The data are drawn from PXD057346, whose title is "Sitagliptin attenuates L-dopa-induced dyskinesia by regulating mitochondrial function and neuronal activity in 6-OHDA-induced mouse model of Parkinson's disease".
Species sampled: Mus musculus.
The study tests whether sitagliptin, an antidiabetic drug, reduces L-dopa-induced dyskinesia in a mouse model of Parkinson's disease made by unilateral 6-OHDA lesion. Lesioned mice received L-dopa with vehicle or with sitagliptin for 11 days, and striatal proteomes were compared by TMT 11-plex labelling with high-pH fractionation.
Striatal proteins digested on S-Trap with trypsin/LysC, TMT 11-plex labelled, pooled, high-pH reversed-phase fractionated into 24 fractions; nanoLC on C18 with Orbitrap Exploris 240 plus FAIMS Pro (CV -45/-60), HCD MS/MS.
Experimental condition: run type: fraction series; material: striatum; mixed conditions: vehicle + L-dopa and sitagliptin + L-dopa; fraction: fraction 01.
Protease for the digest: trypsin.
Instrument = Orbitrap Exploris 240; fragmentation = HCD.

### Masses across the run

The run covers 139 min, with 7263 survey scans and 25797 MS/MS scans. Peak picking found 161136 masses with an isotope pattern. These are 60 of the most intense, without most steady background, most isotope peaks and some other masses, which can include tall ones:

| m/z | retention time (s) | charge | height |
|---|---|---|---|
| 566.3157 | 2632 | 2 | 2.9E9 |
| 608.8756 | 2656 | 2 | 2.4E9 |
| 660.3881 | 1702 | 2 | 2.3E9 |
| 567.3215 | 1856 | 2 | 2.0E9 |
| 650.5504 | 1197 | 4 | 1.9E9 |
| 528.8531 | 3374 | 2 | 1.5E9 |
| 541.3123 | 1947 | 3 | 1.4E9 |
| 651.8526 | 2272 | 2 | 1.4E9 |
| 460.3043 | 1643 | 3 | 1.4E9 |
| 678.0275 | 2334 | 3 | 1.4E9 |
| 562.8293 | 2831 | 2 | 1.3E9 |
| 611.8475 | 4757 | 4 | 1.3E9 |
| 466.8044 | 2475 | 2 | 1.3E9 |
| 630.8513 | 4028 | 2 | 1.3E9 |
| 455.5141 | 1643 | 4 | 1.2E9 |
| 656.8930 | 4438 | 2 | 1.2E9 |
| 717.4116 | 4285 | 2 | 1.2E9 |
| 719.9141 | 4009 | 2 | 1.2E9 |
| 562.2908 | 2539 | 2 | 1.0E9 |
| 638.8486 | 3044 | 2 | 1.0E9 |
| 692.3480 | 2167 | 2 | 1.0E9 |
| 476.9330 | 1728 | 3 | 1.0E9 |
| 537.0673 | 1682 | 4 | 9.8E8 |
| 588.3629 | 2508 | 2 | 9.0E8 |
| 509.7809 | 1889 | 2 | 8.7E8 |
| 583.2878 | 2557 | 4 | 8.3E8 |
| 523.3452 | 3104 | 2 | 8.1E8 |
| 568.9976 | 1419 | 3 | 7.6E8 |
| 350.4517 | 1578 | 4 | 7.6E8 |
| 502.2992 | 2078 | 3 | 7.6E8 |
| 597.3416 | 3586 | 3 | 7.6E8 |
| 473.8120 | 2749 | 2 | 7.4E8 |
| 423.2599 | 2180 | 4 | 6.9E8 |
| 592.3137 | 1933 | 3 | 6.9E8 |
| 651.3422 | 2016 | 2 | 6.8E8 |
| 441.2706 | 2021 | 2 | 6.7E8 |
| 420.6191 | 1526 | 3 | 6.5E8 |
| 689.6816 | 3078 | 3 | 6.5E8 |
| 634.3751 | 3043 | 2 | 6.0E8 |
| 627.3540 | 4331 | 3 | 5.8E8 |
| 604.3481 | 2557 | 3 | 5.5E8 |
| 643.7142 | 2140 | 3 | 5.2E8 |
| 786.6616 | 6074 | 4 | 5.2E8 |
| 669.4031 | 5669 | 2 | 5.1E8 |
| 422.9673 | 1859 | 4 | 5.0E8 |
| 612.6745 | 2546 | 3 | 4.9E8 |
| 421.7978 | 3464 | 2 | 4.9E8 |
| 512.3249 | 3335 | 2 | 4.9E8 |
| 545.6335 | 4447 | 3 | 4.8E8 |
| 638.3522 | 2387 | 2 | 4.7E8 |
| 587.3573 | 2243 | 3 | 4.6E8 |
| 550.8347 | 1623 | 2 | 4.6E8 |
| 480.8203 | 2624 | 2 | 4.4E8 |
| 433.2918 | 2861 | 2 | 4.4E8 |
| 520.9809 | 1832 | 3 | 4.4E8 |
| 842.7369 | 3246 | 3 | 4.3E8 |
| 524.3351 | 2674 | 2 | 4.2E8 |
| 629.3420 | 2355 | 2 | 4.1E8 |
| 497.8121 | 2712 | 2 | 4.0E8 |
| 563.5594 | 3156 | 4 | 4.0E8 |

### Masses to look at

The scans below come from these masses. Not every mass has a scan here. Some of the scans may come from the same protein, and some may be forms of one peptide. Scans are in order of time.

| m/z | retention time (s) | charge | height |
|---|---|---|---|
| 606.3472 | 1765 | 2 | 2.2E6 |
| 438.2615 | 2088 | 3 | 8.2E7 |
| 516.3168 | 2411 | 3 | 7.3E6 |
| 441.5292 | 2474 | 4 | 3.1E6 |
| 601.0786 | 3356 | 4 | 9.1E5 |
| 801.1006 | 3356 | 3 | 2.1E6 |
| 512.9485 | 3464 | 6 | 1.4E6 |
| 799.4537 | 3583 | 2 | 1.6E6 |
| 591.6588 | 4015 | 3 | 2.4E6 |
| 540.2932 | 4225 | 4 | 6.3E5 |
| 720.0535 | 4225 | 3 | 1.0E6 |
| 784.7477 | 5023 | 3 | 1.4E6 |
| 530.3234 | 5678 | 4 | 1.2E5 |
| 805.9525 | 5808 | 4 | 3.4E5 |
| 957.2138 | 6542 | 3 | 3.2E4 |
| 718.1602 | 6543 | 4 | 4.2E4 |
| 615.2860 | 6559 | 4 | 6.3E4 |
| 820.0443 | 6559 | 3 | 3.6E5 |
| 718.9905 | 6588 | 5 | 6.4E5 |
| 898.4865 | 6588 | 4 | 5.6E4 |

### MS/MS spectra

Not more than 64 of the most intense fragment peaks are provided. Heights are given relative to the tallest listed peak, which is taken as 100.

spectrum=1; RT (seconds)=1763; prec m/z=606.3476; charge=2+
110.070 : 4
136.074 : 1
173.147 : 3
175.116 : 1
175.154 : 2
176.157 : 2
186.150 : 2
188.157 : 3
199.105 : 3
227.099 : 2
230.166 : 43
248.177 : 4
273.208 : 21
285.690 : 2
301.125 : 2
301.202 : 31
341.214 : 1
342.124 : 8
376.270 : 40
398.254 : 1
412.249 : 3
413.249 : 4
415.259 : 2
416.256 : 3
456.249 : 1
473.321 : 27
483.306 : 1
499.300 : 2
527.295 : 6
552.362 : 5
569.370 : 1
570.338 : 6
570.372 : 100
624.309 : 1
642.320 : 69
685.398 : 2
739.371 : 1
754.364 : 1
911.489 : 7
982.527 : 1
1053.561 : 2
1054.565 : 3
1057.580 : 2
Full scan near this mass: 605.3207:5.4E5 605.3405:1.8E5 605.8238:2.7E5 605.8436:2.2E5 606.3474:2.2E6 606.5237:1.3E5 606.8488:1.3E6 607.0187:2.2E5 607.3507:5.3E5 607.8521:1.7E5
Peaks accounted for: 199.11 (int. PE-CO), 227.10 (int. PE), 230.17 (whole tag), 273.21 (a1), 301.20 (b1), 342.12 (int. PED), 376.27 (y1), 398.25 (b2), 456.25 (y6++), 473.32 (y2), 499.30 (a3), 527.30 (b3), 552.36 (y3-H2O), 570.37 (y3), 624.31 (b4-H2O), 642.32 (b4), 685.40 (y4), 739.37 (b5), 911.49 (y6)
Suggested sequence: (tmt)-APEDPPK(tmt)
Confidence: near certain, 99%
Source protein: Small ribosomal subunit protein mS31 (Mrps31, Q61733)

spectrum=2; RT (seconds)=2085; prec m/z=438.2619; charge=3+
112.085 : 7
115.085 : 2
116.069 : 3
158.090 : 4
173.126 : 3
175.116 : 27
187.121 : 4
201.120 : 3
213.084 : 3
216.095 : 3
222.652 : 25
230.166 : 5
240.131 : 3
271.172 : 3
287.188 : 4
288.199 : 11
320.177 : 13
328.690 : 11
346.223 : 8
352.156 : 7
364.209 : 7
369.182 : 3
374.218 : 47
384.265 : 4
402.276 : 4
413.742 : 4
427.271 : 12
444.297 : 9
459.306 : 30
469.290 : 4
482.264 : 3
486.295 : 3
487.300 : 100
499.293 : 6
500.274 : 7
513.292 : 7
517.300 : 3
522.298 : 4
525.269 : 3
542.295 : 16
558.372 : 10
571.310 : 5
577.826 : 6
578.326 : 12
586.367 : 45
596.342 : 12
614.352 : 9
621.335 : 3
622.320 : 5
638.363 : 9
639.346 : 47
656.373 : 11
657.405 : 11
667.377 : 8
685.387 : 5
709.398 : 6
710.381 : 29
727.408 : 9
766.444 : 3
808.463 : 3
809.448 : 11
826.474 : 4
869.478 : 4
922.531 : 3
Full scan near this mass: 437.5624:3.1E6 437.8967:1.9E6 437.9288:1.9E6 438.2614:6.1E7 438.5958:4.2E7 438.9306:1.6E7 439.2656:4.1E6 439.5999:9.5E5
Peaks accounted for: 112.09 (imm. R-NH3), 158.09 (y1-NH3), 173.13 (int. SL-CO), 175.12 (y1), 201.12 (int. SL), 213.08 (int. PD), 222.65 (y3++), 230.17 (whole tag), 271.17 (y2-NH3), 287.19 (b1), 288.20 (y2), 320.18 (y5-NH3++), 328.69 (y5++), 346.22 (a2), 364.21 (y6++), 369.18 (int. PDR), 374.22 (b2), 413.74 (y7++), 427.27 (y3-NH3), 444.30 (y3), 459.31 (a3), 469.29 (b3-H2O), 482.26 (int. PDRL), 487.30 (b3), 513.29 (b8++), 542.30 (y4-NH3), 558.37 (a4), 586.37 (b4), 638.36 (y5-H2O), 639.35 (y5-NH3), 656.37 (y5), 657.41 (b5), 709.40 (y6-H2O), 710.38 (y6-NH3), 727.41 (y6), 808.46 (y7-H2O), 809.45 (y7-NH3), 826.47 (y7), 869.48 (b7), 922.53 (y8-NH3)
Suggested sequence: (tmt)-GSLVAPDRLR
Confidence: near certain, 99%
Source protein: Alanine--tRNA ligase, cytoplasmic (Aars1, Q8BGQ7)

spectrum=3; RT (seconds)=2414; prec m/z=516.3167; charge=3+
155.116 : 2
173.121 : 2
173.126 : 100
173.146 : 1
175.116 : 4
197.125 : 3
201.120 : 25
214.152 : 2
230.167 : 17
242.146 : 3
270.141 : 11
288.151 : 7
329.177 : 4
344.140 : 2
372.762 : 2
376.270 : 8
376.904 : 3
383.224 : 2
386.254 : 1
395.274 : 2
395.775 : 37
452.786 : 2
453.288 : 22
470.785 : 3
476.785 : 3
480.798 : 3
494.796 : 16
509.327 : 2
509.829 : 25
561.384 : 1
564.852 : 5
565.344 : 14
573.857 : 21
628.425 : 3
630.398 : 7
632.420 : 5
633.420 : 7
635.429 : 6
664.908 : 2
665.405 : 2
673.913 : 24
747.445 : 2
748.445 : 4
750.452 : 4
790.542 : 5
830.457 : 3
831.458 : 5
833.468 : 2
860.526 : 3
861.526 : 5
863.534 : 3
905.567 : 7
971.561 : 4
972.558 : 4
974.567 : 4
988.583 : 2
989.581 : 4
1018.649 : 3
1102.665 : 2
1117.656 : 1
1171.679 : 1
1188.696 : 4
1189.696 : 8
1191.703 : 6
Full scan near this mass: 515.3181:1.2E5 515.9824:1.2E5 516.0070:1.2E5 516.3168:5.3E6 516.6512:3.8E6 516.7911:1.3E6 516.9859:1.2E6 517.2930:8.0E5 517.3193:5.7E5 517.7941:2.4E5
Peaks accounted for: 173.13 (a2), 201.12 (b2), 214.15 (int. LQ-CO), 230.17 (whole tag), 242.15 (int. LQ), 270.14 (b3-H2O), 288.15 (b3), 329.18 (int. SLQ), 376.27 (y1), 383.22 (b4-H2O), 395.78 (y3++), 453.29 (y4++), 509.83 (y5++), 564.85 (y6-H2O++), 565.34 (y6-NH3++), 573.86 (y6++), 630.40 (y7++), 664.91 (y8-H2O++), 665.41 (y8-NH3++), 673.91 (y8++), 790.54 (y3), 905.57 (y4), 1018.65 (y5), 1171.68 (b9)
Suggested sequence: TVSLQIDGK(tmt)K(tmt)
Confidence: near certain, 99%
Source protein: GTP-binding protein Di-Ras2 (Diras2, Q5PR73)

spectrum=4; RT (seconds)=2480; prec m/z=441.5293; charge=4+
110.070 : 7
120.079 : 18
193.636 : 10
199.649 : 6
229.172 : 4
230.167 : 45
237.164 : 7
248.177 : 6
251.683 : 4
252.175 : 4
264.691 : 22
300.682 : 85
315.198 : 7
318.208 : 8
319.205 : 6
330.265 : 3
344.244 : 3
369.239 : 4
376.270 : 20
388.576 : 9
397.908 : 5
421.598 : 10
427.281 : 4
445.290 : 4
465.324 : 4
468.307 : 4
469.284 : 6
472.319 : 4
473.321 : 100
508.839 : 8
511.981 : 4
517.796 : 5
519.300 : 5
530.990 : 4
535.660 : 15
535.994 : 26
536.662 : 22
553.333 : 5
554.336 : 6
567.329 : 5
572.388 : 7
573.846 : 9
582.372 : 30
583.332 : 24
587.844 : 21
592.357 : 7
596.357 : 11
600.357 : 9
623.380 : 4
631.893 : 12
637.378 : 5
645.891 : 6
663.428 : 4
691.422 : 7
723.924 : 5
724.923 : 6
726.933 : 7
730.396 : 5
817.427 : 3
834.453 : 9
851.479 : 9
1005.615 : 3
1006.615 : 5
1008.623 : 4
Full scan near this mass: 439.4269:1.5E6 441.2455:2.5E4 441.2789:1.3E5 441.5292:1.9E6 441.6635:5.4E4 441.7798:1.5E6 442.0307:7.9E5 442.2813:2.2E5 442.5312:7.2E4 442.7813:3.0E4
Peaks accounted for: 120.08 (imm. F), 193.64 (b1++), 230.17 (whole tag), 237.16 (y2++), 300.68 (b3++), 376.27 (y1), 397.91 (b6+++), 427.28 (int. SK(tmt)-H2O), 445.29 (int. SK(tmt)), 465.32 (y4++), 468.31 (b2-NH3), 473.32 (y2), 508.84 (y5++), 572.39 (y3), 582.37 (y6++), 583.33 (b3-NH3), 587.84 (b6-NH3++), 592.36 (int. FSK(tmt)), 596.36 (b6++), 600.36 (b3), 637.38 (b7-NH3++), 645.89 (b7++), 691.42 (int. FSK(tmt)V), 730.40 (b4-NH3), 817.43 (b5-NH3), 834.45 (b5)
Suggested sequence: (tmt)-RVDFSK(tmt)VPK(tmt)
Confidence: near certain, 99%
Source protein: Acetyl-CoA acetyltransferase, mitochondrial (Acat1, Q8QZT1)

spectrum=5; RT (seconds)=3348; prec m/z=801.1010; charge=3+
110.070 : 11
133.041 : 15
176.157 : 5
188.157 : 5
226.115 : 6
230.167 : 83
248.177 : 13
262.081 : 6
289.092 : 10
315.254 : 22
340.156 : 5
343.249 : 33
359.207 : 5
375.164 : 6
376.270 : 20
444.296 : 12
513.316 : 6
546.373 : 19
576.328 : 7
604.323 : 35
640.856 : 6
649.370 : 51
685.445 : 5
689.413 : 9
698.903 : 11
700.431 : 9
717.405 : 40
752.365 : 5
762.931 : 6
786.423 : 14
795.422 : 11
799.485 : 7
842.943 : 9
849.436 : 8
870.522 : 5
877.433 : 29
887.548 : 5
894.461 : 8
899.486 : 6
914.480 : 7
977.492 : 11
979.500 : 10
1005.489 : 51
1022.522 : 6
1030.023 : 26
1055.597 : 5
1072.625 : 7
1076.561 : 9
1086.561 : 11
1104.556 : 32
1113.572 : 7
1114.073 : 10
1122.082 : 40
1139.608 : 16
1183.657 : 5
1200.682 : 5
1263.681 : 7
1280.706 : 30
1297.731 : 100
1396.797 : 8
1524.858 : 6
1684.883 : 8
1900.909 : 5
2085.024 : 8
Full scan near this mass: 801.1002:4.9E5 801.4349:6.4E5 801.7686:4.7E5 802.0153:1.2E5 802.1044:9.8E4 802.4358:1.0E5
Peaks accounted for: 133.04 (imm. C(cam)), 226.12 (int. PQ), 230.17 (whole tag), 262.08 (int. TC(cam)), 289.09 (int. C(cam)Q), 315.25 (a1), 340.16 (int. PQN), 343.25 (b1), 375.16 (int. TC(cam)L), 376.27 (y1), 444.30 (b2), 546.37 (y3), 576.33 (a3), 604.32 (b3), 640.86 (y10-NH3++), 649.37 (y10++), 685.45 (y4-NH3), 689.41 (a4), 698.90 (y11++), 717.41 (b4), 762.93 (y12++), 795.42 (prec-NH3+++), 799.49 (y5-NH3), 842.94 (y13++), 849.44 (a5), 870.52 (y6-NH3), 877.43 (b5), 887.55 (y6), 899.49 (y14++), 977.49 (a6), 979.50 (y15++), 1005.49 (b6), 1030.02 (y16++), 1055.60 (y8-NH3), 1072.63 (y8), 1076.56 (a7), 1104.56 (b7), 1183.66 (y9-NH3), 1200.68 (y9), 1280.71 (y10-NH3), 1297.73 (y10), 1396.80 (y11), 1524.86 (y12), 1684.88 (y13)
Suggested sequence: (tmt)-ITC(cam)LC(cam)QVPQNAANRGLK(tmt)
Confidence: near certain, 99%
Source protein: Alanine--tRNA ligase, cytoplasmic (Aars1, Q8BGQ7)

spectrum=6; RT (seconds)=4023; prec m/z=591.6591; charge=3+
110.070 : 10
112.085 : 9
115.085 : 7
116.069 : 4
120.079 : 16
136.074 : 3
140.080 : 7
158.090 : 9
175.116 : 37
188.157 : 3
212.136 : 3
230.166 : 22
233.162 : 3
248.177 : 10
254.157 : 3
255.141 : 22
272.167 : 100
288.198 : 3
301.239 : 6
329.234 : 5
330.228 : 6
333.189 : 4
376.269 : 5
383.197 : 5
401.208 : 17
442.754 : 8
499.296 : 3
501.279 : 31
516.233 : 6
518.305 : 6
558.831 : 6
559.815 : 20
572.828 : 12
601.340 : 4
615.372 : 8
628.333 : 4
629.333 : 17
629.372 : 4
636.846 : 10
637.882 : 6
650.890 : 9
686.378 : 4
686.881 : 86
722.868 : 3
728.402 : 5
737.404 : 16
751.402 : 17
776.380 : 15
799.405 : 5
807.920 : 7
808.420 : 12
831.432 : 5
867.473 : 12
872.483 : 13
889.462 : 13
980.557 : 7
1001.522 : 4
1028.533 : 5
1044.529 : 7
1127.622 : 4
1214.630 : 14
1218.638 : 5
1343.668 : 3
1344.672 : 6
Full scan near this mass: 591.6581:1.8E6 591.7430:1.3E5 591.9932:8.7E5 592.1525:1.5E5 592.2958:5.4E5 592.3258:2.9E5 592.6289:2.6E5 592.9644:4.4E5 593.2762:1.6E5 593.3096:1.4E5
Peaks accounted for: 112.09 (imm. R-NH3), 120.08 (imm. F), 158.09 (y1-NH3), 175.12 (y1), 230.17 (whole tag), 254.16 (y2-H2O), 255.14 (y2-NH3), 272.17 (y2), 301.24 (a1), 329.23 (b1), 383.20 (y3-H2O), 401.21 (y3), 442.75 (b6++), 499.30 (b7++), 501.28 (b3), 516.23 (y4), 572.83 (b8++), 601.34 (a4), 628.33 (y10-NH3++), 629.33 (b4), 629.37 (b9++), 636.85 (y10++), 686.88 (b10++), 722.87 (y12++), 728.40 (b5), 751.40 (b11++), 776.38 (y6), 867.47 (b6-NH3), 889.46 (y7), 980.56 (b7-NH3), 1028.53 (y8-NH3), 1127.62 (b8-NH3)
Suggested sequence: (tmt)-VGDQVRLFIDEPR
Confidence: near certain, 99%
Source protein: Alanine--tRNA ligase, cytoplasmic (Aars1, Q8BGQ7)

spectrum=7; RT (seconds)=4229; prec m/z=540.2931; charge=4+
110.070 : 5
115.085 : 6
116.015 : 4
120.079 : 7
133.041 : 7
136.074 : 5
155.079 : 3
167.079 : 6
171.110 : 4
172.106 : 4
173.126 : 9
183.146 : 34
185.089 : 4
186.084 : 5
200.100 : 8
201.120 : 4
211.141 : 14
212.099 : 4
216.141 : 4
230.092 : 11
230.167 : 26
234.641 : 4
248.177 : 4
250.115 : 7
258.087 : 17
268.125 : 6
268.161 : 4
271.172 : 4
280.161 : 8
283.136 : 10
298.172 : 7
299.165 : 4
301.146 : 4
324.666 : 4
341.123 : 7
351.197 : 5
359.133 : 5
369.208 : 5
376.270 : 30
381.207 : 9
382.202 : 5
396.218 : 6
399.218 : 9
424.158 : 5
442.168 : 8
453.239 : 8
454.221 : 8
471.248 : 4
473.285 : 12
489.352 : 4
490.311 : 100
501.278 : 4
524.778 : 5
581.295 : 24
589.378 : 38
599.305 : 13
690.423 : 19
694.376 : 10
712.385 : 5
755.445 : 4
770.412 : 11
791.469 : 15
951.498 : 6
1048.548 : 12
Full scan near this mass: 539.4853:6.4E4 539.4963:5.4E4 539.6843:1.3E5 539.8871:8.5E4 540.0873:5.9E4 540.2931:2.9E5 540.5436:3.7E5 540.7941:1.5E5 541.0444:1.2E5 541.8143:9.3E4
Peaks accounted for: 133.04 (imm. C(cam)), 171.11 (int. LG), 172.11 (a2), 173.13 (int. IS-CO), 183.15 (int. LP-CO), 186.08 (int. GAG), 200.10 (b2), 201.12 (int. IS), 211.14 (int. LP), 230.09 (int. PC(cam)-CO), 230.17 (whole tag), 258.09 (int. PC(cam)), 268.16 (int. GLP), 280.16 (int. PIS-H2O), 283.14 (b3-H2O), 298.17 (int. PIS), 299.17 (int. LGAG), 301.15 (b3), 341.12 (int. TPC(cam)-H2O), 359.13 (int. TPC(cam)), 376.27 (y1), 396.22 (b4-H2O), 399.22 (int. PIST), 453.24 (b5-H2O), 454.22 (b5-NH3), 471.25 (b5), 473.29 (y2-NH3), 490.31 (y2), 524.78 (y7++), 581.30 (b7-H2O), 589.38 (y3), 599.31 (b7), 690.42 (y4), 694.38 (b8-H2O), 712.39 (b8), 791.47 (y5), 951.50 (y6), 1048.55 (y7)
Suggested sequence: QATLGAGLPISTPC(cam)TTVNK(tmt)
Confidence: near certain, 99%
Source protein: Acetyl-CoA acetyltransferase, mitochondrial (Acat1, Q8QZT1)

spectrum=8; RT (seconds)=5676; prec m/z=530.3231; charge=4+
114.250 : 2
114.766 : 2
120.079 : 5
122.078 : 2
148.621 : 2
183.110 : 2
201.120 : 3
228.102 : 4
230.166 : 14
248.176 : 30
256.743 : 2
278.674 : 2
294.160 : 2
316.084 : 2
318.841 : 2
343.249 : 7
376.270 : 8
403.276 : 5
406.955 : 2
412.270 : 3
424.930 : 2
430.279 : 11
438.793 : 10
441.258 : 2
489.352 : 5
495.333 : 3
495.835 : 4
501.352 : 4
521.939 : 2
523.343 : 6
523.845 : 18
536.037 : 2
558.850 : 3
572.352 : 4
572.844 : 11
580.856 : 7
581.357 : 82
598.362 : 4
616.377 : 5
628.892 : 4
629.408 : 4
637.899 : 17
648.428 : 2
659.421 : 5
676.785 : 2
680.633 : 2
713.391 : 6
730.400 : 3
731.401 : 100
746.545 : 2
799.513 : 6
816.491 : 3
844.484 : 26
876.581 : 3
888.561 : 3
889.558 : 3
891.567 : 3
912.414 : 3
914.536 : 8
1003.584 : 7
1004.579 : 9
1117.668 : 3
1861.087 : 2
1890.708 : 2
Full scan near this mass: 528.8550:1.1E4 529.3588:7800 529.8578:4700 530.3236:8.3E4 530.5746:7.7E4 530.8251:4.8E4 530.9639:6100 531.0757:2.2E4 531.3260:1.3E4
Peaks accounted for: none made
Suggested sequence: none found

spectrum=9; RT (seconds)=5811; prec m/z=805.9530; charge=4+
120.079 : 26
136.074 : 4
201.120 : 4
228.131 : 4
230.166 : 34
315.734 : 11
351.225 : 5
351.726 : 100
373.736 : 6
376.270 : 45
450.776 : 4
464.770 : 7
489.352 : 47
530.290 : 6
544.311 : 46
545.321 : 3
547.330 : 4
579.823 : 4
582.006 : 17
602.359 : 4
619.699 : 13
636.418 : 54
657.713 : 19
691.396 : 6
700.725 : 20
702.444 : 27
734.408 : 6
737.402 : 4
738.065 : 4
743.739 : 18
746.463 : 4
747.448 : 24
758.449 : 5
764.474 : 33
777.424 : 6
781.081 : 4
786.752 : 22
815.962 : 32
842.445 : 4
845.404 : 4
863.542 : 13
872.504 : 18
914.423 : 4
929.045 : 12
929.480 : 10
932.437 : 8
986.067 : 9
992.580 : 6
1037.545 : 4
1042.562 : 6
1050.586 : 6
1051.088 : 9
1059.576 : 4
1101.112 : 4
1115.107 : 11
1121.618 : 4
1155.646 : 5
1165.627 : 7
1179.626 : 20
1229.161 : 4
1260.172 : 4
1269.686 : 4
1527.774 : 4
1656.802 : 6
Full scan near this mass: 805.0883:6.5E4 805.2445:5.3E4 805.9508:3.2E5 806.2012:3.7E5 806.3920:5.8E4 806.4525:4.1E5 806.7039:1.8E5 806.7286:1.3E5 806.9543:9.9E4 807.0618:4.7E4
Peaks accounted for: 120.08 (imm. F), 228.13 (int. IN), 230.17 (whole tag), 351.73 (b2++), 376.27 (y1), 464.77 (b4++), 489.35 (y2), 530.29 (b5++), 544.31 (b8+++), 579.82 (b6++), 582.01 (b9+++), 619.70 (b10+++), 636.42 (y3), 657.71 (b11+++), 700.73 (b12+++), 702.44 (b2), 743.74 (b13+++), 746.46 (y4-H2O), 747.45 (y4-NH3), 758.45 (b7++), 764.47 (y4), 786.75 (b14+++), 815.96 (b8++), 863.54 (y5), 872.50 (b9++), 929.05 (b10++), 929.48 (int. PEMVK(tmt)D), 986.07 (b11++), 992.58 (y6), 1050.59 (b12++), 1051.09 (b12++ isotope), 1059.58 (b5), 1115.11 (b13++), 1121.62 (y7), 1179.63 (b14++), 1229.16 (b15++), 1260.17 (y17++)
Suggested sequence: (tmt)-K(tmt)DPEMVK(tmt)DIINEEEVQFLK(tmt)
Confidence: near certain, 99%
Source protein: Alanine--tRNA ligase, cytoplasmic (Aars1, Q8BGQ7)

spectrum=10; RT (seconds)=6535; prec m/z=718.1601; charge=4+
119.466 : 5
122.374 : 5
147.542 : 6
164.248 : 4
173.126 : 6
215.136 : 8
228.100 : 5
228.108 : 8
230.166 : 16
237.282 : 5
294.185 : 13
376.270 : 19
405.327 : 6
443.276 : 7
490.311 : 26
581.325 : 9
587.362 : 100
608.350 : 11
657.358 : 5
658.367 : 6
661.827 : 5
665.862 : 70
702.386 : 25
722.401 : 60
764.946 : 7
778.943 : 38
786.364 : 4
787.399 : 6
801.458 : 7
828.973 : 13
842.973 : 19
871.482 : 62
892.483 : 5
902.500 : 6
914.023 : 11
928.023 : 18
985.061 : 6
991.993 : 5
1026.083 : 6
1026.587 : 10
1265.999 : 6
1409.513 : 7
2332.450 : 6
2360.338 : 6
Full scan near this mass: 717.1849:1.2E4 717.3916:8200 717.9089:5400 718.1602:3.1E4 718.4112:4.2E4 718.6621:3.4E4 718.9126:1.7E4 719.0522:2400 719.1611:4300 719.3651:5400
Peaks accounted for: 215.14 (int. LT), 230.17 (whole tag), 294.19 (y3++), 376.27 (y1), 443.28 (b2), 490.31 (y2), 587.36 (y3), 608.35 (b7++), 658.37 (b4), 665.86 (b8++), 702.39 (y4), 722.40 (b9++), 778.94 (b10++), 787.40 (b5), 801.46 (y5), 842.97 (b11++), 871.48 (b12++), 902.50 (y6), 928.02 (b13++), 1026.08 (b15-H2O++), 1026.59 (b15-H2O++ isotope)
Suggested sequence: (tmt)-NVSQEAK(tmt)DLIQGLLTVDPNK(tmt)
Confidence: near certain, 99%
Source protein: Ribosomal protein S6 kinase alpha-5 (Rps6ka5, Q8C050)

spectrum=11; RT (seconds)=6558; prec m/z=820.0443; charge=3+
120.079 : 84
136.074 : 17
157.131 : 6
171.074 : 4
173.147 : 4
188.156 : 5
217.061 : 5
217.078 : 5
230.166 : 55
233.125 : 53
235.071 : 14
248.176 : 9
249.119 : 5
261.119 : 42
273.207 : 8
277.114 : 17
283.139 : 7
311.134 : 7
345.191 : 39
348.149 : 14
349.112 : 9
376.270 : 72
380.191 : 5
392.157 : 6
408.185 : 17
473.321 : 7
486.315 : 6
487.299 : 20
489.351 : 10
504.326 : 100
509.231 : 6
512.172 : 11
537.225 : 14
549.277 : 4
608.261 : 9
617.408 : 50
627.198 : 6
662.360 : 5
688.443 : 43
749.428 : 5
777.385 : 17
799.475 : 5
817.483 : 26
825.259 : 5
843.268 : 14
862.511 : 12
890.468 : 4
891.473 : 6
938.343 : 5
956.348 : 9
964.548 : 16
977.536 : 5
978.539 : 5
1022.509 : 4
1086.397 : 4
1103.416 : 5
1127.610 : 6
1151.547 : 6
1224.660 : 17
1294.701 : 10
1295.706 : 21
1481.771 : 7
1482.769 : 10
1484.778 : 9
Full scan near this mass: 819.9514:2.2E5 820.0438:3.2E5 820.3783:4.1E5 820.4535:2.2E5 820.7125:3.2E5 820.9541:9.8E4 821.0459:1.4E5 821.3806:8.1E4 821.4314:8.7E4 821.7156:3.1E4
Peaks accounted for: 120.08 (imm. F), 136.07 (imm. Y), 171.07 (b2-CH4SO), 217.06 (b2-H2O), 217.08 (int. DT), 230.17 (whole tag), 233.13 (int. PY-CO), 235.07 (b2), 249.12 (int. FE-CO), 261.12 (int. PY), 277.11 (int. FE), 283.14 (int. YF-CO), 311.13 (int. YF), 348.15 (int. FEA), 349.11 (b3), 376.27 (y1), 392.16 (int. MPY), 408.19 (int. PYF), 486.32 (y2-H2O), 487.30 (y2-NH3), 504.33 (y2), 512.17 (b4), 537.23 (int. PYFE), 608.26 (int. PYFEA), 617.41 (y3), 627.20 (b5), 688.44 (y4), 799.48 (y5-H2O), 817.48 (y5), 825.26 (b7-H2O), 843.27 (b7), 938.34 (b8-H2O), 956.35 (b8), 964.55 (y6), 1086.40 (b9-NH3), 1103.42 (b9), 1127.61 (y7), 1224.66 (y8)
Suggested sequence: M(ox)SNYDTDLFMPYFEAIQK(tmt)
Confidence: near certain, 99%
Source protein: Alanine--tRNA ligase, cytoplasmic (Aars1, Q8BGQ7)

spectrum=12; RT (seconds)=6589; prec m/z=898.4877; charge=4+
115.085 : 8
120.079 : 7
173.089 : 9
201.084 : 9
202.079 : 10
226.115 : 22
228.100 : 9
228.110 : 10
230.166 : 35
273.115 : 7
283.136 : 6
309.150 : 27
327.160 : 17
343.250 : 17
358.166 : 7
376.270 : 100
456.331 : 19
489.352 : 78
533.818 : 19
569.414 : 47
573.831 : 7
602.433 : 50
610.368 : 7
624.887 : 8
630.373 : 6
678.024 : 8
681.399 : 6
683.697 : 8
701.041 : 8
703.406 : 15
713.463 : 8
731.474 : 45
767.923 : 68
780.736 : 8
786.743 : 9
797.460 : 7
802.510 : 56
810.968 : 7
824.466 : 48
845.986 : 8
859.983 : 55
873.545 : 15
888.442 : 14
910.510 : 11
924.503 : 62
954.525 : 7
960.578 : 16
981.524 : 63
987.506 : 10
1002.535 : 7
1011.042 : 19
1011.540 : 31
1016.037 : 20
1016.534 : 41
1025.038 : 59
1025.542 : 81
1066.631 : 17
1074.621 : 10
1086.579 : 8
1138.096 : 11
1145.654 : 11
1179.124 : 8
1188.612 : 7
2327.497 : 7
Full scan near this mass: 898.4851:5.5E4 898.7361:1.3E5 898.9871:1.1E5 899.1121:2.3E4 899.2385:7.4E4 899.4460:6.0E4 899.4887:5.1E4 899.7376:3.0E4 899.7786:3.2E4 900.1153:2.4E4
Peaks accounted for: 173.09 (int. TA), 201.08 (int. AE), 202.08 (int. NS), 226.12 (int. PQ), 230.17 (whole tag), 273.12 (int. ANS), 309.15 (int. PQT-H2O), 327.16 (int. PQT), 343.25 (b1), 358.17 (int. TAAN), 376.27 (y1), 456.33 (b2), 489.35 (y2), 533.82 (b7++), 569.41 (b3), 573.83 (b8-NH3++), 602.43 (y3), 630.37 (b9-NH3++), 703.41 (b10++), 713.46 (y4-H2O), 731.47 (y4), 767.92 (b11++), 802.51 (y5), 824.47 (b12++), 859.98 (b13++), 873.55 (y6), 924.50 (b14++), 960.58 (y7), 981.52 (b15++), 1016.04 (b16-H2O++), 1016.53 (b16-NH3++), 1025.04 (b16++), 1025.54 (b16++ isotope), 1066.63 (b7), 1074.62 (y8), 1145.65 (y9)
Suggested sequence: (tmt)-LLIPERDPLEEIAENSPQTAANSAAELLK(tmt)
Confidence: near certain, 99%
Source protein: Tensin-3 (Tns3, Q5SSZ5)

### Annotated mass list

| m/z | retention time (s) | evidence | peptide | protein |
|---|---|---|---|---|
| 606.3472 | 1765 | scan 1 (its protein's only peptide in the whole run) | (tmt)-APEDPPK(tmt) | Mrps31 (rests on one peptide) |
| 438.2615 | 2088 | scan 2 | (tmt)-GSLVAPDRLR | Aars1 |
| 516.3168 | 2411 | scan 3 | TVSLQIDGK(tmt)K(tmt) | Diras2 |
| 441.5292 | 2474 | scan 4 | (tmt)-RVDFSK(tmt)VPK(tmt) | Acat1 |
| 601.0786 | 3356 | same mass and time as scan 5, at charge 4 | (tmt)-ITC(cam)LC(cam)QVPQNAANRGLK(tmt) | Aars1 |
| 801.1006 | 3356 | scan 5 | (tmt)-ITC(cam)LC(cam)QVPQNAANRGLK(tmt) | Aars1 |
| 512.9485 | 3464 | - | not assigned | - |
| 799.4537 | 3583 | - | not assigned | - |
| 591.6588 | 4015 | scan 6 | (tmt)-VGDQVRLFIDEPR | Aars1 |
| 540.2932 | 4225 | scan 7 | QATLGAGLPISTPC(cam)TTVNK(tmt) | Acat1 |
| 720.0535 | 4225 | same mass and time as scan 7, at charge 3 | QATLGAGLPISTPC(cam)TTVNK(tmt) | Acat1 |
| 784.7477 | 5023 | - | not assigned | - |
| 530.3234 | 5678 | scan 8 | not assigned | - |
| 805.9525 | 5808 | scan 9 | (tmt)-K(tmt)DPEMVK(tmt)DIINEEEVQFLK(tmt) | Aars1 |
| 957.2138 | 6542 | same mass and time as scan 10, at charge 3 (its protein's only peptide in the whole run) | (tmt)-NVSQEAK(tmt)DLIQGLLTVDPNK(tmt) | Rps6ka5 (rests on one peptide) |
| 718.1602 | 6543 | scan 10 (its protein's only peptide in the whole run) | (tmt)-NVSQEAK(tmt)DLIQGLLTVDPNK(tmt) | Rps6ka5 (rests on one peptide) |
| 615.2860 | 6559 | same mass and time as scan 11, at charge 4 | M(ox)SNYDTDLFMPYFEAIQK(tmt) | Aars1 |
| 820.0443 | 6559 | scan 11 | M(ox)SNYDTDLFMPYFEAIQK(tmt) | Aars1 |
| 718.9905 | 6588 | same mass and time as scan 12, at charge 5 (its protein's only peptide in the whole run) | (tmt)-LLIPERDPLEEIAENSPQTAANSAAELLK(tmt) | Tns3 (rests on one peptide) |
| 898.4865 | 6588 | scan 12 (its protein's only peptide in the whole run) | (tmt)-LLIPERDPLEEIAENSPQTAANSAAELLK(tmt) | Tns3 (rests on one peptide) |

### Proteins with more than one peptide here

- Scans 2, 5, 6, 9 and 11: 5 peptides of Alanine--tRNA ligase, cytoplasmic (Aars1, Q8BGQ7). These scans cover residues 255-272, 366-384, 585-597, 626-635 and 899-915 of its 968 residues.
- Scans 4 and 7: 2 peptides of Acetyl-CoA acetyltransferase, mitochondrial (Acat1, Q8QZT1). These scans cover residues 103-121 and 255-263 of its 424 residues.